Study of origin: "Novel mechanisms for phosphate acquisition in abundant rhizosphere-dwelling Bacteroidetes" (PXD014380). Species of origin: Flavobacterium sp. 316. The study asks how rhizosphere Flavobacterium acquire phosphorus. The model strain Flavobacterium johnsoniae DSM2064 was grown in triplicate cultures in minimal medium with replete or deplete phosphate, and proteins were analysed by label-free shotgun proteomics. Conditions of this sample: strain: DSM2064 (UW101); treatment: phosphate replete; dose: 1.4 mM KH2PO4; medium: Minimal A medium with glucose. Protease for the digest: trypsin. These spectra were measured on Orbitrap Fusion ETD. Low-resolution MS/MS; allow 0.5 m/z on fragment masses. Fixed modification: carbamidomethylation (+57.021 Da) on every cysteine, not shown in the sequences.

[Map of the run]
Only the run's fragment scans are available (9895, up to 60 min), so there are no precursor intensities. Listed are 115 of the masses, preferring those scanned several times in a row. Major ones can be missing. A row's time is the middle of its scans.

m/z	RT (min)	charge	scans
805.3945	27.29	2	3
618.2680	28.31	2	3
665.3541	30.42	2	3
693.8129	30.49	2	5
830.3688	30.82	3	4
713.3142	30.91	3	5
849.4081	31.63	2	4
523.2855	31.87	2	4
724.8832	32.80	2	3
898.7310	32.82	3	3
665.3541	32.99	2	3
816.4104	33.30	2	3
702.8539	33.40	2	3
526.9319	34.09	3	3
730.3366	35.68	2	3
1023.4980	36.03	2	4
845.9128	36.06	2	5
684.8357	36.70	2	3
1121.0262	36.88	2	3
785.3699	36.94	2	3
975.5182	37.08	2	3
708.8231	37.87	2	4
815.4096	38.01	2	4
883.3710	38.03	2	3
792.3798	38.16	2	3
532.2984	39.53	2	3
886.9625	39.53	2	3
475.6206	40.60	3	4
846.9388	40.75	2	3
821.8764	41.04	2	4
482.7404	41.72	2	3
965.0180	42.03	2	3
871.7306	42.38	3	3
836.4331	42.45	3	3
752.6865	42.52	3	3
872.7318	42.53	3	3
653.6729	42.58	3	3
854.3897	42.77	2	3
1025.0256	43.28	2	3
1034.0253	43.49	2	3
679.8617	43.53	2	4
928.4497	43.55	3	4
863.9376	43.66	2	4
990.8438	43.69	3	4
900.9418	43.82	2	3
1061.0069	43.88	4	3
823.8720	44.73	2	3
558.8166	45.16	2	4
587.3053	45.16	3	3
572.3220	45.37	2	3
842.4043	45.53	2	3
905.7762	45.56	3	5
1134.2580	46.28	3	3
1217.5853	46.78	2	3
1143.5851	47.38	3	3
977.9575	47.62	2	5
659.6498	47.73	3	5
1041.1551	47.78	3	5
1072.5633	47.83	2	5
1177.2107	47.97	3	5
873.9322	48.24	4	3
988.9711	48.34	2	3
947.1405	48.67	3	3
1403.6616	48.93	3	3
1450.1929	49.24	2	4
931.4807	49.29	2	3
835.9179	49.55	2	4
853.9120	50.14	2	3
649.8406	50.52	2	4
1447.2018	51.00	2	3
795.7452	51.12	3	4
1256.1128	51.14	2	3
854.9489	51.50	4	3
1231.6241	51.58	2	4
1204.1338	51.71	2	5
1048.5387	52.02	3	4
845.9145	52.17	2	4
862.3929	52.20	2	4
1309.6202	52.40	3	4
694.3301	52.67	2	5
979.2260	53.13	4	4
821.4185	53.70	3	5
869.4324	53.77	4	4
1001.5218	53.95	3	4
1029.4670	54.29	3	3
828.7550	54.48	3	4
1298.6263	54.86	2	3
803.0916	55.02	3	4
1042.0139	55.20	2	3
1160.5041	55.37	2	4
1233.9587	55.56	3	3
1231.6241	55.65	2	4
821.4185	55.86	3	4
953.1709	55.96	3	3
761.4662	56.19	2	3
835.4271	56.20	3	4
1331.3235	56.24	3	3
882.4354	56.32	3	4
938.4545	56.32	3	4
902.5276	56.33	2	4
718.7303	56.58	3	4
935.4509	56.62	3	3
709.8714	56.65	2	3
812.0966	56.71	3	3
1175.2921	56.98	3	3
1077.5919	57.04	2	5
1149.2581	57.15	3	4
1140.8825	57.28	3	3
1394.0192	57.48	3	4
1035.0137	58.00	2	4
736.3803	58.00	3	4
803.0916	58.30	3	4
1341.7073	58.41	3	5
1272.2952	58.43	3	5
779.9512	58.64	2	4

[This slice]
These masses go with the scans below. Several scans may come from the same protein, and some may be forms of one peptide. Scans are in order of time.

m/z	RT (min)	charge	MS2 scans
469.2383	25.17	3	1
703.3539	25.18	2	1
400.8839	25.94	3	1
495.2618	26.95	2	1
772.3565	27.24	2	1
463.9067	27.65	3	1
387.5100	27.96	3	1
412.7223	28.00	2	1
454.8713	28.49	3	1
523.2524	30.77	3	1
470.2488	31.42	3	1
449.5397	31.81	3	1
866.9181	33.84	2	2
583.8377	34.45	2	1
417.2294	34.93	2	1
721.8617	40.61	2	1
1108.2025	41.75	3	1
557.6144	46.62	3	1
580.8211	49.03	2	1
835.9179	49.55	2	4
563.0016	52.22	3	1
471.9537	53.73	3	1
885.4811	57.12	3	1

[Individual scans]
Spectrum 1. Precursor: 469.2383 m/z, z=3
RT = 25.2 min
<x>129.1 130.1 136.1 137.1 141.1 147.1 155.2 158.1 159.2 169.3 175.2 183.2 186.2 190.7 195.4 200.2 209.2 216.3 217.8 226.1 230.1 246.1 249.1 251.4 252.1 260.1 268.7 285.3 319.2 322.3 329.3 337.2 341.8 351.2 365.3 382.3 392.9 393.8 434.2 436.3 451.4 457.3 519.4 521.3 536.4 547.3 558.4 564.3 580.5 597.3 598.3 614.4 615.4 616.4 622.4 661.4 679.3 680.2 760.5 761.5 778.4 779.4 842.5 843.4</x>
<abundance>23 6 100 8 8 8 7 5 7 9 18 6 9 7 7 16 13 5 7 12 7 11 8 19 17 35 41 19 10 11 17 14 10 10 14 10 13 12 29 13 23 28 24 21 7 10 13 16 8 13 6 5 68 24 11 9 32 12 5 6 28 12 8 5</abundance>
Ions assigned: Y immonium = 136.1; y1-17 = 158.1; b3^2 = 169.3; y1 = 175.2; b2-17 = 183.2; b2 = 200.2; b4^2 = 226.1; y2 = 246.1; b3-18 = 319.2; b3 = 337.2; b7^2 = 392.9; b4-17 or b8-18^2 = 434.2; b4 = 451.4; y4 = 521.3; b5-17 = 547.3; b5 = 564.3; y5 = 622.4; y6-18 = 661.4; y6 = 679.3; y6+i = 680.2; y7 = 842.5; y7+i = 843.4
Match: KAHNIYGTQM(ox)AR
Assignment confidence: 99%
Close rivals: none found
Protein: Alpha-glucosidase (NU08_2370, A0A444VZ18, Flavobacterium anhuiense)

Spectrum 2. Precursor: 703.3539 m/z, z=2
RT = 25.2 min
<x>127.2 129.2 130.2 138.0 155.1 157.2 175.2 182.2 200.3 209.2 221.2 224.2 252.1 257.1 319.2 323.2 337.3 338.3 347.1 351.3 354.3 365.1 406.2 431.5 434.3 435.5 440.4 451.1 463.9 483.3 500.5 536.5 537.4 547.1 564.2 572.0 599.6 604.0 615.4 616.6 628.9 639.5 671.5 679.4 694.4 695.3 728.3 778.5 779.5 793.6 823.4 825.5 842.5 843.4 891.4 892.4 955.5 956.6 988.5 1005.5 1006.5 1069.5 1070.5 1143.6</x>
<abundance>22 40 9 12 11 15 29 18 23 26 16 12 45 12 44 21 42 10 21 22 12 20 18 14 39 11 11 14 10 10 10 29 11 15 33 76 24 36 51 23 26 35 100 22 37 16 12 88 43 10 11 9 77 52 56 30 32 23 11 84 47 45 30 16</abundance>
Same neutral mass as scan 1, at another charge and at about the same time. Shared peaks include scan 1's b2, b3, b5, y1, y6 and y7.
Ions assigned: y1-18 = 157.2; y1 = 175.2; b2-18 = 182.2; b2 = 200.3; b3-18 = 319.2; b3 = 337.3; b4-17 = 434.3; b5 = 564.2; y10^2 = 604.0; y11^2 = 639.5; y6 = 679.4; p-18^2 = 694.4; y7 = 842.5; y7+i = 843.4; y8 = 955.5; y8+i = 956.6; y9 = 1069.5; y9+i = 1070.5; b10-17 = 1143.6
Match: KAHNIYGTQM(ox)AR
Assignment confidence: 99%
Close rivals: none found
Protein: Alpha-glucosidase (NU08_2370, A0A444VZ18, Flavobacterium anhuiense)

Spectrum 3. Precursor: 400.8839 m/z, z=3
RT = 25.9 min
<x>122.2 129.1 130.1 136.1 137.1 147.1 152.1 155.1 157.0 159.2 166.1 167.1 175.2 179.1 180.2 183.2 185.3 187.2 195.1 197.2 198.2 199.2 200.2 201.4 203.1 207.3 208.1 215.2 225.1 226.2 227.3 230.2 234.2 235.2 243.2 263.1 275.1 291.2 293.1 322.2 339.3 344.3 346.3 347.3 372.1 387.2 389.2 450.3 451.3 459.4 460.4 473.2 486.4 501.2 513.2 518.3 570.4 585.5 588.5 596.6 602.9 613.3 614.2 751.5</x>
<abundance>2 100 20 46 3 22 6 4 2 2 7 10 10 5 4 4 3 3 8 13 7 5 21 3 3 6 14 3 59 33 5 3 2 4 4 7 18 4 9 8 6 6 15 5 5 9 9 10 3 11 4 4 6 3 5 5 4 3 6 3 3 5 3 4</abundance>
Ions assigned: y1-18 = 129.1; Y immonium = 136.1; y1 = 147.1; a2 or y5^3 = 197.2; b2 = 225.1; y2 = 275.1; b3 = 322.2; y3 = 346.3; b4 = 450.3; b4+i = 451.3; y4 = 459.4; y4+i = 460.4; y5 = 588.5; b5 = 613.3; y6 = 751.5
Match: SHPQYEIAKK
Assignment confidence: 99%
Close rivals: none found
Protein: O-succinylhomoserine sulfhydrylase (metZ, A0AAC9D0M1, Flavobacterium anhuiense)

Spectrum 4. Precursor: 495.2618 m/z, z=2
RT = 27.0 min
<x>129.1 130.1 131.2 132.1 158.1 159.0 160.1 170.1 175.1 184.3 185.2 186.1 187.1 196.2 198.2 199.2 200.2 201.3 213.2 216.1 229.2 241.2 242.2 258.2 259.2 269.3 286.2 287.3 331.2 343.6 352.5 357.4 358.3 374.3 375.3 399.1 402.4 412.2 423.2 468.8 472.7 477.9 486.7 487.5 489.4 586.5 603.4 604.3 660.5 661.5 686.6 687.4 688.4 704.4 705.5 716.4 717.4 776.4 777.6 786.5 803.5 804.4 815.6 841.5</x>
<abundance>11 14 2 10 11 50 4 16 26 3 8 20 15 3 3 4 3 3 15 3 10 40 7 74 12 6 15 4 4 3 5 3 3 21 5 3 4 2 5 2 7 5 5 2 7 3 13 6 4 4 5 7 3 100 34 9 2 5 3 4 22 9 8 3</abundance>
Ions assigned: y1-17 = 158.1; y1 = 175.1; a2 = 258.2; b2 = 286.2; y3-17 = 357.4; y3 = 374.3; y3+i = 375.3; y4 = 489.4; y5 = 603.4; y5+i = 604.3; y6 = 704.4; y6+i = 705.5; y7-17 = 786.5; y7 = 803.5; y7+i = 804.4; b7 = 815.6
Match: WVTNDAKR
Assignment confidence: 98%
Close rivals: none found
Protein: Polysaccharide lyase 14 domain-containing protein (BB050_04012, A0AAC9GJX1, Flavobacterium anhuiense)

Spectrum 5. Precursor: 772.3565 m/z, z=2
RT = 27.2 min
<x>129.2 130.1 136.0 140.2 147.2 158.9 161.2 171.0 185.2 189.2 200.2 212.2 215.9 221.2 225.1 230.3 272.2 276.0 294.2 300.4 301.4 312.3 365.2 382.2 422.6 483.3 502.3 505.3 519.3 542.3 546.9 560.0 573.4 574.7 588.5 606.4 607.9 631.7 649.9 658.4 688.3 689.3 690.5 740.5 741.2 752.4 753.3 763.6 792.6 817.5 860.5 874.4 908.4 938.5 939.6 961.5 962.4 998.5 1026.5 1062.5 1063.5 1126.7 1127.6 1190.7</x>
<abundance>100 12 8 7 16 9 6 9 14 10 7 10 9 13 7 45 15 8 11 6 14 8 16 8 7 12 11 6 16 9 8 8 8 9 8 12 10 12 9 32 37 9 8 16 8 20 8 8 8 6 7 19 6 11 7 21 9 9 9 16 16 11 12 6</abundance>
Ions assigned: y1-18 = 129.2; y1 = 147.2; a2 = 161.2; b2 = 189.2; b3-18 = 272.2; y2-18 = 276.0; y2 = 294.2; y3 = 365.2; b5-17 = 502.3; b5 = 519.3; b6 = 606.4; y7 = 752.4; y7+i = 753.3; p-18^2 = 763.6; b7 = 792.6; y8 = 938.5; y8+i = 939.6; y10 = 1126.7
Match: STTKTSWGTNDAM(ox)K
Assignment confidence: 99%
Close rivals: none found
Protein: Pregnancy-associated plasma protein-A (SAMN02927916_2599, A0ABY0LUV4, Flavobacterium anhuiense)

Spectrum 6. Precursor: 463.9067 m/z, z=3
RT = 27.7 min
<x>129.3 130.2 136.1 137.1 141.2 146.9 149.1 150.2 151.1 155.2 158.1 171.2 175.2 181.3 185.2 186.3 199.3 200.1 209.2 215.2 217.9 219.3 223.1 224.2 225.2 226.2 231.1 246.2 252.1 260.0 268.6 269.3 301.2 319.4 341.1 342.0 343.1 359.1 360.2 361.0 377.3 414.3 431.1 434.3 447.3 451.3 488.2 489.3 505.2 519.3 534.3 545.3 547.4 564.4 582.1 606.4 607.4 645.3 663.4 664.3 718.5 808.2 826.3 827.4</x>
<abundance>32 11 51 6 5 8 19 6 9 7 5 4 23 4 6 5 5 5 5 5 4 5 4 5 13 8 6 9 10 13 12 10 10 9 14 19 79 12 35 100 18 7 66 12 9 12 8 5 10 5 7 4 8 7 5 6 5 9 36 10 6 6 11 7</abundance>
Relative to scan 1, this peptide measures about 15.99 Da lighter. Recurring here: scan 1's b2, b4, b5, y1 and y2. Shifted by that mass: scan 1's y4 to 505.2, y5 to 606.4, y6 to 663.4, y7 to 826.3.
Ions assigned: Y immonium = 136.1; y1 = 175.2; b2 = 200.1; y2 = 246.2; y3-17 = 360.2; y3 = 377.3; b4-17 or b8-18^2 = 434.3; b4 = 451.3; y4 = 505.2; b5-17 = 547.4; b5 = 564.4; y5 = 606.4; y6 = 663.4; y6+i = 664.3; y7 = 826.3; y7+i = 827.4
Match: KAHNIYGTQMAR
Assignment confidence: 99%
Close rivals: none found
Protein: Alpha-glucosidase (NU08_2370, A0A444VZ18, Flavobacterium anhuiense)

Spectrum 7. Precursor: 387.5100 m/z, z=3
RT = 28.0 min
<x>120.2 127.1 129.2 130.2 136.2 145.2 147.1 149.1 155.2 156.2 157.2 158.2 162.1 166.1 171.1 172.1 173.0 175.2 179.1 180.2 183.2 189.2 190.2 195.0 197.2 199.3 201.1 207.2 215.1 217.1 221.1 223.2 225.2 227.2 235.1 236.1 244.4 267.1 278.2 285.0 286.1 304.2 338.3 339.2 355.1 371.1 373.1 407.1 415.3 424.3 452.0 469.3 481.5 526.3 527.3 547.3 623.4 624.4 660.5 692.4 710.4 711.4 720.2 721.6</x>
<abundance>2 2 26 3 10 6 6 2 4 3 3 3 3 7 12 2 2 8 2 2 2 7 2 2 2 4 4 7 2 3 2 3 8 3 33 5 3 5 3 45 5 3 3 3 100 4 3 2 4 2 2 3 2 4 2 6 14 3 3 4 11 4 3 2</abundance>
Ions assigned: Y immonium = 136.2; y1-18 = 157.2; y1 = 175.2; a2 = 189.2; b2 = 217.1; y3^2 = 235.1; y2 = 338.3; y7^2 = 424.3; y3 = 469.3; y4 = 526.3; y5 = 623.4; y5+i = 624.4; b7 = 692.4; y6 = 710.4; y6+i = 711.4
Match: TDPHSPGMYR
Assignment confidence: 99%
Close rivals: none found
Protein: M13 family metallopeptidase PepO (pepO, H9TN84, Flavobacterium columnare)

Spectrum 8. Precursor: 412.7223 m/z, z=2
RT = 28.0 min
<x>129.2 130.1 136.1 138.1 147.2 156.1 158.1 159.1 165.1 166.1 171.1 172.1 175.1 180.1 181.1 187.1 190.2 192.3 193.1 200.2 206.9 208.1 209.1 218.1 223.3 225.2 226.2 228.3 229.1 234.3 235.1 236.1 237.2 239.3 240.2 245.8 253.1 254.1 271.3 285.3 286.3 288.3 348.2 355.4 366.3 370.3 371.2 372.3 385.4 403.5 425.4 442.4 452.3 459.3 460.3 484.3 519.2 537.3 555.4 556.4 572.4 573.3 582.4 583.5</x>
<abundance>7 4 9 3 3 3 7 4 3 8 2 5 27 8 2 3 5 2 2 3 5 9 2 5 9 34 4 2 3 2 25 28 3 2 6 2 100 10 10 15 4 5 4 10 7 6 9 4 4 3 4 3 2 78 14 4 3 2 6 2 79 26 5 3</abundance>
Ions assigned: y1-17 = 158.1; y1 = 175.1; a2 = 225.2; b2-18 = 235.1; b2 = 253.1; y2-17 = 271.3; y2 = 288.3; b3-18 = 348.2; y6^2 = 355.4; b3 = 366.3; y4 = 459.3; y4+i = 460.3; b5-18 = 519.2; b5 = 537.3; y5-17 = 555.4; y5-17+i = 556.4; y5 = 572.4; y5+i = 573.3
Match: DHLGNIR
Assignment confidence: 98%
Close rivals: none found
Protein: RHS repeat-associated core domain-containing protein (SAMN02927916_1271, A0ABY0LJS8, Flavobacterium anhuiense)

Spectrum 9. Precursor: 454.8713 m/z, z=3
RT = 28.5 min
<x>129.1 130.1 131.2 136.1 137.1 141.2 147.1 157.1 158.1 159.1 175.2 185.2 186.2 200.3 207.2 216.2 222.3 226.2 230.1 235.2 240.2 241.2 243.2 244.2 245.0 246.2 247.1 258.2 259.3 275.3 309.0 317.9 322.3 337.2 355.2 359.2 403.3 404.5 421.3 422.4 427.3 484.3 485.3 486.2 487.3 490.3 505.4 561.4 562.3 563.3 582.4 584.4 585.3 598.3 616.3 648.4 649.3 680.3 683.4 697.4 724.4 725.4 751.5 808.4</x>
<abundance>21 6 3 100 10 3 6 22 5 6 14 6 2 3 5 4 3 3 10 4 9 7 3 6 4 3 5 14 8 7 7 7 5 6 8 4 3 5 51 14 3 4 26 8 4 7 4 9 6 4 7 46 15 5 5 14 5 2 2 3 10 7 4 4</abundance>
Ions assigned: Y immonium = 136.1; y1-18 = 157.1; y1 = 175.2; a2 = 230.1; b2-18 = 240.2; b2 = 258.2; y2 = 322.3; b3-18 = 355.2; b4-18 = 484.3; y3 = 485.3; y3+i = 486.2; b5 = 616.3; y4 = 648.4; y4+i = 649.3
Match: EKDENVYYM(ox)R
Assignment confidence: 99%
Close rivals: none found
Protein: Outer membrane protein assembly factor BamB (bamB_1, A0AAC9CZX8, Flavobacterium anhuiense)

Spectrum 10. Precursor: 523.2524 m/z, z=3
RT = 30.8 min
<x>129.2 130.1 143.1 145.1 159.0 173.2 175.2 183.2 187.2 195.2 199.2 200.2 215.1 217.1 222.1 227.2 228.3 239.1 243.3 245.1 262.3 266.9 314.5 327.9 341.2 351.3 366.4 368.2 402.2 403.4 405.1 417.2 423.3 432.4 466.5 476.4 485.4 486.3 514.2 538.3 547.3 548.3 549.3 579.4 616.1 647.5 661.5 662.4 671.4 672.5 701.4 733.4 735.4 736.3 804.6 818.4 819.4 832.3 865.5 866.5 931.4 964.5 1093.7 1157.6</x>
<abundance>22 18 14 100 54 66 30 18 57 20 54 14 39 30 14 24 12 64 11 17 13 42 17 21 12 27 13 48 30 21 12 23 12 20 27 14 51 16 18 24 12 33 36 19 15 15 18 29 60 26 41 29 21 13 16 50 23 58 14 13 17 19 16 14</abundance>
Ions assigned: a2 = 145.1; W immonium = 159.0; b2 = 173.2; y1 = 175.2; y5^2 = 368.2; y3 = 402.2; b8^2 = 417.2; y10^3 = 432.4; y4 = 549.3; y9^2 = 579.4; y5 = 735.4; y5+i = 736.3; y9 = 1157.6
Match: TATHEVGHWM(ox)NLR
Assignment confidence: 99%
Close rivals: none found
Protein: Pregnancy-associated plasma protein-A (SAMN02927916_2599, A0ABY0LUV4, Flavobacterium anhuiense)

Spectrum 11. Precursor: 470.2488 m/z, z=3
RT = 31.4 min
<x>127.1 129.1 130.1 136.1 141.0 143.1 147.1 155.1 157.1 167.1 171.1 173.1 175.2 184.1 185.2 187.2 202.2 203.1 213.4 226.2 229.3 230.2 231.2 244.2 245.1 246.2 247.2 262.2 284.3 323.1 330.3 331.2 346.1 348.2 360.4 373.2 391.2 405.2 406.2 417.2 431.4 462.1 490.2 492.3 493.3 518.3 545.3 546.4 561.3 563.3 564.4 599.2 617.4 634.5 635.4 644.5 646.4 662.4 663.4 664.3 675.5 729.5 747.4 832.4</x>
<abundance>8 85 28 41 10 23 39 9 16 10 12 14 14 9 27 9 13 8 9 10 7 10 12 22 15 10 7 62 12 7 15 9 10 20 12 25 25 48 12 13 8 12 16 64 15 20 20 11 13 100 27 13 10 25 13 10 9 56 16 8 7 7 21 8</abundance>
Ions assigned: y1-18 = 129.1; Y immonium = 136.1; y1 = 147.1; a2 = 202.2; b2 = 230.2; y2 = 262.2; y3-18 = 373.2; y3 = 391.2; y4 = 492.3; y4+i = 493.3; y5-18 = 545.3; y5 = 563.3; y5+i = 564.4; y6 = 662.4; y6+i = 663.4; b7-18 = 729.5; b7 = 747.4; y8 = 832.4
Match: TKPSYGIVATEDK
Assignment confidence: 99%
Close rivals: none found
Protein: Pimeloyl-ACP methyl ester carboxylesterase (SAMN02927916_2309, A0ABY0LQB5, Flavobacterium anhuiense)

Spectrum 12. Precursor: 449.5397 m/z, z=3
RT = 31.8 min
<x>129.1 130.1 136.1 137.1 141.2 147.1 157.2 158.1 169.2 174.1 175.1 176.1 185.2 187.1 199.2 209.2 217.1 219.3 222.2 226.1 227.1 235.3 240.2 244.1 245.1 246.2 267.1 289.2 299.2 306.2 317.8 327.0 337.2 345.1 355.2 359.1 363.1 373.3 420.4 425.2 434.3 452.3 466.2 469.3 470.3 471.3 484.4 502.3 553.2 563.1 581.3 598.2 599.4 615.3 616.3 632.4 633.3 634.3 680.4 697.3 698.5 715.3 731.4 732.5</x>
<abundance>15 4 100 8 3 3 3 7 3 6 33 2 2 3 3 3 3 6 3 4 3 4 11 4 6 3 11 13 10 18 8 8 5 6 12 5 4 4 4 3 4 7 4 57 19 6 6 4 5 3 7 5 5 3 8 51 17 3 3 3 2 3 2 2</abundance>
Against scan 9, the neutral mass is about 15.99 Da lighter. Recurring here: that scan's b5 and y1. Shifted by that mass: that scan's y2 to 306.2, y3 to 469.3, y4 to 632.4.
Ions assigned: Y immonium = 136.1; y1-18 = 157.2; y1 = 175.1; b2-18 = 240.2; y2-17 = 289.2; y2 = 306.2; b3-18 = 355.2; b3 = 373.3; y3 = 469.3; y3+i = 470.3; b4 = 502.3; y4-17 = 615.3; b5 = 616.3; y4 = 632.4; y4+i = 633.3; b6 = 715.3; y5 = 731.4
Match: EKDENVYYMR
Assignment confidence: 99%
Close rivals: none found
Protein: Outer membrane protein assembly factor BamB (bamB_1, A0AAC9CZX8, Flavobacterium anhuiense)

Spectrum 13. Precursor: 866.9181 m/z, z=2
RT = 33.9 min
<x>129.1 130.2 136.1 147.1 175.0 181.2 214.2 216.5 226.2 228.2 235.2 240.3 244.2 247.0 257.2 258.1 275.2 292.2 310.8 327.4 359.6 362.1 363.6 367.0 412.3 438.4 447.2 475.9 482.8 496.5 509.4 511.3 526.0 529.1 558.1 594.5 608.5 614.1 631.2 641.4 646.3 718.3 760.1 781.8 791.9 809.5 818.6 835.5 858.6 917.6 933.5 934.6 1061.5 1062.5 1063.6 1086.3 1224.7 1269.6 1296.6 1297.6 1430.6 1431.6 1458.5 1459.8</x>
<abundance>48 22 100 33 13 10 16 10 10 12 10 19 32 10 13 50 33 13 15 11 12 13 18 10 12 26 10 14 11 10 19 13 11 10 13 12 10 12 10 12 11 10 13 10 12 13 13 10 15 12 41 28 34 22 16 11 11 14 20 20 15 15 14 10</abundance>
Ions assigned: a1 or y1-18 = 129.1; Y immonium = 136.1; y1 = 147.1; a2 = 228.2; y2-18 = 257.2; y2-17 = 258.1; y2 = 275.2; y3 = 438.4; y4 = 509.4; b5 = 646.3; b8 = 933.5; b8+i = 934.6; b9 = 1061.5; b9+i = 1062.5; b10 = 1224.7
Match: RVENFATDQYAYQK
Assignment confidence: 99%
Close rivals: none found
Protein: Alpha-glucosidase (NU08_2370, A0A444VZ18, Flavobacterium anhuiense)

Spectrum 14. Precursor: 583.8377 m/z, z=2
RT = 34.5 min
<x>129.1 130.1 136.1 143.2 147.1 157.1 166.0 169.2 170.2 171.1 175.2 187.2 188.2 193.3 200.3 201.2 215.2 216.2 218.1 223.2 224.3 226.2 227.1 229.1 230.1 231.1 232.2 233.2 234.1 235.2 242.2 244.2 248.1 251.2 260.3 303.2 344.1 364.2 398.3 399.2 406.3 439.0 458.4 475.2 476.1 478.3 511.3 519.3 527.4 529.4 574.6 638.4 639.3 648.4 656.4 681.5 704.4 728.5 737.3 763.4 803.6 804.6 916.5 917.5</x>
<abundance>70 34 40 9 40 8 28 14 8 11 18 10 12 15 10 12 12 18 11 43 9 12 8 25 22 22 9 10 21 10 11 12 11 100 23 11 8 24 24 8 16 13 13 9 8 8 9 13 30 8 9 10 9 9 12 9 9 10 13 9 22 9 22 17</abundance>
Ions assigned: y1-18 = 129.1; y1 = 147.1; y2 = 218.1; a2 = 223.2; b2-18 = 233.2; b2 = 251.2; y5^2 = 260.3; b3 = 364.2; y4 = 406.3; b4 = 511.3; y5 = 519.3; y9^2 = 527.4; y6-18 = 638.4; b5 = 648.4; y6 = 656.4; y7 = 803.6; y7+i = 804.6; y8 = 916.5
Match: LHIFHLSTAK
Assignment confidence: 99%
Close rivals: none found
Protein: Allantoinase (allB, A0AAC9GIA2, Flavobacterium anhuiense)

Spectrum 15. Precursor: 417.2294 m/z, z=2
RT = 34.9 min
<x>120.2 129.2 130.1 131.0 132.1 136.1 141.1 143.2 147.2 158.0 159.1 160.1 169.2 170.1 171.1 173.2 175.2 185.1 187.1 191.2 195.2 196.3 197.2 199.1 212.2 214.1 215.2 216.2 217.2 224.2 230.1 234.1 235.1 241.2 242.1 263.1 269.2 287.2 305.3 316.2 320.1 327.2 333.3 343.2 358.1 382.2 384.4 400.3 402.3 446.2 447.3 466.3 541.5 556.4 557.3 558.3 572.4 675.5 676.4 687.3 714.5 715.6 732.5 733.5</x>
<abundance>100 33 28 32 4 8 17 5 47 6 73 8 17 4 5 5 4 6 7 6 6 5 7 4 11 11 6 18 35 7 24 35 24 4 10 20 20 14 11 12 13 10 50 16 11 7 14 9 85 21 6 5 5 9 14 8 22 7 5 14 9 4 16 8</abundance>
Ions assigned: y1-18 = 129.2; a2 = 131.0; b2-18 = 141.1; y1 = 147.2; b3-18 = 242.1; y2-17 = 316.2; y2 = 333.3; y3 = 446.2; y3+i = 447.3; y4-17 = 557.3; y5 = 675.5; b6 = 687.3; y6 = 732.5; y6+i = 733.5
Match: TGTQLWK
Assignment confidence: 99%
Close rivals: none found
Protein: Outer membrane protein assembly factor BamB (bamB_1, A0AAC9CZX8, Flavobacterium anhuiense)

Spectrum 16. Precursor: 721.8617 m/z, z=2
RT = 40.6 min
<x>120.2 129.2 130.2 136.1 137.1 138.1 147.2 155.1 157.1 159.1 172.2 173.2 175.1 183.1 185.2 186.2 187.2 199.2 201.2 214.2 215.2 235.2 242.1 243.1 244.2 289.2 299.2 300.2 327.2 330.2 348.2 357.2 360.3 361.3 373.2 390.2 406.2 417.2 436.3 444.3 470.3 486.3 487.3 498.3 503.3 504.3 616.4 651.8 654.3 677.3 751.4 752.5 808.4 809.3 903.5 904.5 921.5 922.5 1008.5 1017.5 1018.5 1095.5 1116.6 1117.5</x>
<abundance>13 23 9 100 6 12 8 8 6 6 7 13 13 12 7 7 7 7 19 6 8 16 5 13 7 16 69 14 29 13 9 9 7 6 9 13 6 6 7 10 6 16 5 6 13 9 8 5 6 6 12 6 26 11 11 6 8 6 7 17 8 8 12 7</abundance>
Ions assigned: y1-18 = 129.2; y1 = 147.2; a2 = 299.2; b2 = 327.2; y6^2 or y3-17 = 373.2; y3 = 390.2; y4-17 = 486.3; y4-17+i = 487.3; y4 = 503.3; y5 = 616.4; y8 = 903.5; y8+i = 904.5; y9 = 1017.5; y9+i = 1018.5; y10 = 1116.6; y10+i = 1117.5
Match: YYVNGTEILNEK
Assignment confidence: 99%
Close rivals: none found
Protein: Polysaccharide lyase 14 domain-containing protein (BB050_04012, A0AAC9GJX1, Flavobacterium anhuiense)

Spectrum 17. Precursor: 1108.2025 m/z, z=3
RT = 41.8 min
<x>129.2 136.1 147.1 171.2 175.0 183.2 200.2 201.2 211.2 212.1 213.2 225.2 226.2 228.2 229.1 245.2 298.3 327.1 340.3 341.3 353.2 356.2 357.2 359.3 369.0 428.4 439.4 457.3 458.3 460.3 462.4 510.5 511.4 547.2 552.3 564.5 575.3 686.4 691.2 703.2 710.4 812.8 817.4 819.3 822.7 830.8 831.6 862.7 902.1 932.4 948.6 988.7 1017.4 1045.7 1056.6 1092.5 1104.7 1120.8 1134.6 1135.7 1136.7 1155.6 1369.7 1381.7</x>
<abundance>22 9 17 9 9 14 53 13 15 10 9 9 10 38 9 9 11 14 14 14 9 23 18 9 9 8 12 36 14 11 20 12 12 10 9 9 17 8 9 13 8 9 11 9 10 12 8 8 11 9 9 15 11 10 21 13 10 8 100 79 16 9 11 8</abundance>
Ions assigned: none made
Match: unidentified

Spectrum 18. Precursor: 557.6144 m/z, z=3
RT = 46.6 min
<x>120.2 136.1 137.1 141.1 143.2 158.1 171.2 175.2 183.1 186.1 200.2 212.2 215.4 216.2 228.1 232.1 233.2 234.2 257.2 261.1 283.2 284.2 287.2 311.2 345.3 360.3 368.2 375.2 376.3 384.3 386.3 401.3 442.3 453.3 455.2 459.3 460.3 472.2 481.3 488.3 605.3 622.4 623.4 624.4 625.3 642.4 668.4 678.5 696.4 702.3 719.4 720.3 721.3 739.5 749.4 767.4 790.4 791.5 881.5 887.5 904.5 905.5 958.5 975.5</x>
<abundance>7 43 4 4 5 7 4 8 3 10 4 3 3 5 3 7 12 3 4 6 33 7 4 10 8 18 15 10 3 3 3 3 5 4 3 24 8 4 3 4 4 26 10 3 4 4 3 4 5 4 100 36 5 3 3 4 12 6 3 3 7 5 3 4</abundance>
Ions assigned: F immonium = 120.2; Y immonium = 136.1; y1-17 = 158.1; y1 = 175.2; y2 = 232.1; a2 = 283.2; b2 = 311.2; y3 = 345.3; b3 = 368.2; y4 = 459.3; y4+i = 460.3; b4 = 481.3; b6 = 625.3
Match: YFGLSGSANAPFNLGR
Assignment confidence: 85%
Close rivals: YFGLSGASNAPFNLGR [15%]
Two adjacent residues could be the other way round.
Protein: Pregnancy-associated plasma protein-A (SAMN02927916_2599, A0ABY0LUV4, Flavobacterium anhuiense)

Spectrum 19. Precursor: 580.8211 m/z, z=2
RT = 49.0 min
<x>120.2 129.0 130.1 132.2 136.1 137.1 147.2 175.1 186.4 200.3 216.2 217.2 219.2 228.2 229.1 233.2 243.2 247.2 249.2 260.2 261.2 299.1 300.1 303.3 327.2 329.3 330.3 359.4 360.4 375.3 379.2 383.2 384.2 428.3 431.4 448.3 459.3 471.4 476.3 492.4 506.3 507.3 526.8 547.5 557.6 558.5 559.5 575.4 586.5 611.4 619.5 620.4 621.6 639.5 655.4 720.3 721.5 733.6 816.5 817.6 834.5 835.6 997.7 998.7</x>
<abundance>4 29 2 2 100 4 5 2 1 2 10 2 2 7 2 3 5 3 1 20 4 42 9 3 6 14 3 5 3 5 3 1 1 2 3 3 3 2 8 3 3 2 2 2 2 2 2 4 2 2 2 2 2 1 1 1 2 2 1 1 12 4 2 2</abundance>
Ions assigned: F immonium = 120.2; y1 = 132.2; y2-17 = 243.2; y2 = 260.2; a2 = 299.1; b2 = 327.2; y3 = 359.4; y4 = 506.3; b5 = 655.4; y6 = 733.6; y7 = 834.5; y7+i = 835.6
Match: YYTNIFVKL
Assignment confidence: 99%
Close rivals: none found
Protein: Cysteine-rich secretory protein family protein (SAMN02927916_2546, A0ABY0LSF8, Flavobacterium anhuiense)

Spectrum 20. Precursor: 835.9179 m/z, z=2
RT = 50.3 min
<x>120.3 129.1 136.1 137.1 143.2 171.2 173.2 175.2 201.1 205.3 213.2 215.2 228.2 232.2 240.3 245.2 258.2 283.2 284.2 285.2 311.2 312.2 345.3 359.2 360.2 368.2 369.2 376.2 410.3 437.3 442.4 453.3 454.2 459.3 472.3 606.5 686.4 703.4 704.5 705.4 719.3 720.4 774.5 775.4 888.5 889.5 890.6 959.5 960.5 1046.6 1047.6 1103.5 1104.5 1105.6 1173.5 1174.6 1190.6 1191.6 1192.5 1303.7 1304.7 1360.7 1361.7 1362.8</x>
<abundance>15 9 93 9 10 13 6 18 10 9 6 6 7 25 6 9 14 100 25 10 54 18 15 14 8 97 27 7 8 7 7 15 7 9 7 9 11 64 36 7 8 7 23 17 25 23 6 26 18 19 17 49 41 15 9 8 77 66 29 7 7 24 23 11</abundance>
Same neutral mass as scan 18, at another charge, but 4 min later. Shared peaks include that scan's b2, b3, y1, y2, y3 and y4.
Ions assigned: y1 = 175.2; y2-17 = 215.2; y2 = 232.2; a2 = 283.2; b2 = 311.2; y3 = 345.3; b3 = 368.2; b3+i = 369.2; y4-17 = 442.4; a4 = 453.3; y4 = 459.3; y5 = 606.5; y6-17 = 686.4; y6 = 703.4; y6+i = 704.5; y7 = 774.5; y8 = 888.5; y9 = 959.5; y9+i = 960.5; y10 = 1046.6; y11 = 1103.5; y11+i = 1104.5; y12-17 = 1173.5; y12 = 1190.6; y12+i = 1191.6; y13 = 1303.7; y13+i = 1304.7; y14 = 1360.7; y14+i = 1361.7
Match: YFGLSGSANAPFNLGR
Assignment confidence: 99%
Close rivals: none found
Protein: Pregnancy-associated plasma protein-A (SAMN02927916_2599, A0ABY0LUV4, Flavobacterium anhuiense)

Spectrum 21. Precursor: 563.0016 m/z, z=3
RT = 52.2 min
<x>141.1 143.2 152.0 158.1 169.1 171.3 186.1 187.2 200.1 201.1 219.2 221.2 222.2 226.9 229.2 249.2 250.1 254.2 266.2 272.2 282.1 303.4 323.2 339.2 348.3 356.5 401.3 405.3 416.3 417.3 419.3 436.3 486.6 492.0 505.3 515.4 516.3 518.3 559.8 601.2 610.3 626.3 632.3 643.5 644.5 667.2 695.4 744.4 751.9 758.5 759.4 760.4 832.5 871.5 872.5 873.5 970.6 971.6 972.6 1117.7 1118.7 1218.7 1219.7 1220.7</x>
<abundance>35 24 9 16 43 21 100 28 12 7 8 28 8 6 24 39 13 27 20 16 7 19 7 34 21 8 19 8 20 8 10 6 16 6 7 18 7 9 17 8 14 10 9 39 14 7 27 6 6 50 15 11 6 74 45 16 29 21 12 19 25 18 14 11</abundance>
Ions assigned: a2 = 158.1; b2-17 = 169.1; b2 = 186.1; b3-17 = 282.1; b4-17 = 339.2; y3 = 416.3; y7^2 = 436.3; y4 = 515.4; y4+i = 516.3; y9^2 = 559.8; y10^2 = 610.3; y5 = 643.5; y5+i = 644.5; y12^2 = 695.4; y13^2 = 751.9; y6 = 758.5; y6+i = 759.4; y7 = 871.5; y7+i = 872.5; y8 = 970.6; y8+i = 971.6; y9 = 1117.7; y10 = 1218.7; y10+i = 1219.7
Match: ANIGITFVLDQVIRK
Assignment confidence: 99%
Close rivals: none found
Protein: Pregnancy-associated plasma protein-A (SAMN02927916_2599, A0ABY0LUV4, Flavobacterium anhuiense)

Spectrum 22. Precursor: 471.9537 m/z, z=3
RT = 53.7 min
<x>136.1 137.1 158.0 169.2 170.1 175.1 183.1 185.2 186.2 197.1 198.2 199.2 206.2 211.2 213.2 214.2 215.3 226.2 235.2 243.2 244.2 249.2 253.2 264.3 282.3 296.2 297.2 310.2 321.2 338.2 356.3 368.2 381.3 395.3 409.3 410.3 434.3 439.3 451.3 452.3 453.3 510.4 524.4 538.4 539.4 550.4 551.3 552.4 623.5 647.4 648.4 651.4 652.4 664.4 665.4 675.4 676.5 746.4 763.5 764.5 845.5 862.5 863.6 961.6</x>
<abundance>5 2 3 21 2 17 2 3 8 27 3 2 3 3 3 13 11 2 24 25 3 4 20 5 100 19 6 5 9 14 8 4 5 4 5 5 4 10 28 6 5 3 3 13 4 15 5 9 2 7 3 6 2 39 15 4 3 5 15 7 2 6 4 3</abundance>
Ions assigned: Y immonium = 136.1; y1 = 175.1; b2 = 243.2; y2-17 = 321.2; y2 = 338.2; b3 = 356.3; y3 = 451.3; y3+i = 452.3; a5 = 524.4; y4 = 550.4; y4+i = 551.3; b5 = 552.4; y5-17 = 647.4; y5-17+i = 648.4; b6 = 651.4; b6+i = 652.4; y5 = 664.4; y5+i = 665.4; y6-17 = 746.4; y6 = 763.5; y6+i = 764.5; y7-17 = 845.5; y7 = 862.5; y7+i = 863.6; y8 = 961.6
Match: IEIPVVVNVLYR
Assignment confidence: 99%
Close rivals: none found
Protein: Pregnancy-associated plasma protein-A (SAMN02927916_2599, A0ABY0LUV4, Flavobacterium anhuiense)

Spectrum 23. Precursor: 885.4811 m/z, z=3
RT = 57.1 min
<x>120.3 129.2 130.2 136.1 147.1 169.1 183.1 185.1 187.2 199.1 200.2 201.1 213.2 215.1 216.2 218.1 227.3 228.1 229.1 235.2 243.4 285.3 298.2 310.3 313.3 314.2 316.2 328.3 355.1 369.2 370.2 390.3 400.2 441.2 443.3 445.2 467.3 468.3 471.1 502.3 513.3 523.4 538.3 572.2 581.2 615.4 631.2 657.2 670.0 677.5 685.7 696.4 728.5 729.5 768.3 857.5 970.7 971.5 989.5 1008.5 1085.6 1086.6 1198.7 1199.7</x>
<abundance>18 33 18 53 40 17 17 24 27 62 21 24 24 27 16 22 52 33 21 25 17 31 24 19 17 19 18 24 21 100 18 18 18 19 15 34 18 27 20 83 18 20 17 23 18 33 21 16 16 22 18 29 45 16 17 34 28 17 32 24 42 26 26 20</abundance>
Ions assigned: y1-18 = 129.2; Y immonium = 136.1; y1 = 147.1; a2 = 199.1; y2-17 = 201.1; y2 = 218.1; b2 = 227.3; y3-17 = 314.2; b3 = 390.3; b4-18 = 443.3; y4 = 445.2; y5 = 502.3; y6 = 615.4; y7 = 728.5; y7+i = 729.5; y8 = 857.5; y9 = 970.7; b9 or y19^2 = 989.5; y10 = 1085.6; y11 = 1198.7; y11+i = 1199.7
Match: ILYAESPTNPGVDVIDLELLGNIAK
Assignment confidence: 99%
Close rivals: none found
Protein: O-succinylhomoserine sulfhydrylase (metZ, A0AAC9D0M1, Flavobacterium anhuiense)

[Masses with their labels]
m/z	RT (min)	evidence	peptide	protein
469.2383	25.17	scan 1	KAHNIYGTQM(ox)AR	Alpha-glucosidase (A0A444VZ18)
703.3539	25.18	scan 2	KAHNIYGTQM(ox)AR	Alpha-glucosidase (A0A444VZ18)
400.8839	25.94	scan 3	SHPQYEIAKK	metZ
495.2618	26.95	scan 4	WVTNDAKR	Polysaccharide lyase 14 domain-containing protein (A0AAC9GJX1)
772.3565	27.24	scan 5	STTKTSWGTNDAM(ox)K	Pregnancy-associated plasma protein-A (A0ABY0LUV4)
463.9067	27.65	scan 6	KAHNIYGTQMAR	Alpha-glucosidase (A0A444VZ18)
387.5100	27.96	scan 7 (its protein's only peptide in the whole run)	TDPHSPGMYR	pepO (rests on one peptide)
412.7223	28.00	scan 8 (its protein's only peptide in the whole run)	DHLGNIR	RHS repeat-associated core domain-containing protein (A0ABY0LJS8) (rests on one peptide)
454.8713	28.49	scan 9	EKDENVYYM(ox)R	Outer membrane protein assembly factor BamB (A0AAC9CZX8)
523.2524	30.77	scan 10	TATHEVGHWM(ox)NLR	Pregnancy-associated plasma protein-A (A0ABY0LUV4)
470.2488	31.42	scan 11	TKPSYGIVATEDK	Pimeloyl-ACP methyl ester carboxylesterase (A0ABY0LQB5)
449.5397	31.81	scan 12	EKDENVYYMR	Outer membrane protein assembly factor BamB (A0AAC9CZX8)
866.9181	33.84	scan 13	RVENFATDQYAYQK	Alpha-glucosidase (A0A444VZ18)
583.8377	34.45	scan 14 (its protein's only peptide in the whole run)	LHIFHLSTAK	allB (rests on one peptide)
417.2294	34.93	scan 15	TGTQLWK	Outer membrane protein assembly factor BamB (A0AAC9CZX8)
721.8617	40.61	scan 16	YYVNGTEILNEK	Polysaccharide lyase 14 domain-containing protein (A0AAC9GJX1)
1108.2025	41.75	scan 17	no label	-
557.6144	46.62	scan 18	YFGLSGSANAPFNLGR	Pregnancy-associated plasma protein-A (A0ABY0LUV4)
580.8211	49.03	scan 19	YYTNIFVKL	Cysteine-rich secretory protein family protein (A0ABY0LSF8)
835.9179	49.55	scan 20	YFGLSGSANAPFNLGR	Pregnancy-associated plasma protein-A (A0ABY0LUV4)
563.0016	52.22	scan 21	ANIGITFVLDQVIRK	Pregnancy-associated plasma protein-A (A0ABY0LUV4)
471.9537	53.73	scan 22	IEIPVVVNVLYR	Pregnancy-associated plasma protein-A (A0ABY0LUV4)
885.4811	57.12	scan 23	ILYAESPTNPGVDVIDLELLGNIAK	metZ

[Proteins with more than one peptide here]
- Scans 1, 2, 6 and 13: 2 peptides of Alpha-glucosidase (NU08_2370, A0A444VZ18, Flavobacterium anhuiense). These scans cover residues 162-175 and 436-447 of its 799 residues.
- Scans 3 and 23: 2 peptides of O-succinylhomoserine sulfhydrylase (metZ, A0AAC9D0M1, Flavobacterium anhuiense). These scans cover residues 150-174 and 291-300 of its 390 residues.
- Scans 4 and 16: 2 peptides of Polysaccharide lyase 14 domain-containing protein (BB050_04012, A0AAC9GJX1, Flavobacterium anhuiense). These scans cover residues 206-217 and 220-227 of its 263 residues.
- Scans 5, 10, 18, 20, 21 and 22: 5 peptides of Pregnancy-associated plasma protein-A (SAMN02927916_2599, A0ABY0LUV4, Flavobacterium anhuiense). These scans cover residues 81-92, 133-161 and 210-238 of its 320 residues.
- Scans 9, 12 and 15: 2 peptides of Outer membrane protein assembly factor BamB (bamB_1, A0AAC9CZX8, Flavobacterium anhuiense). These scans cover residues 293-299 and 374-383 of its 399 residues.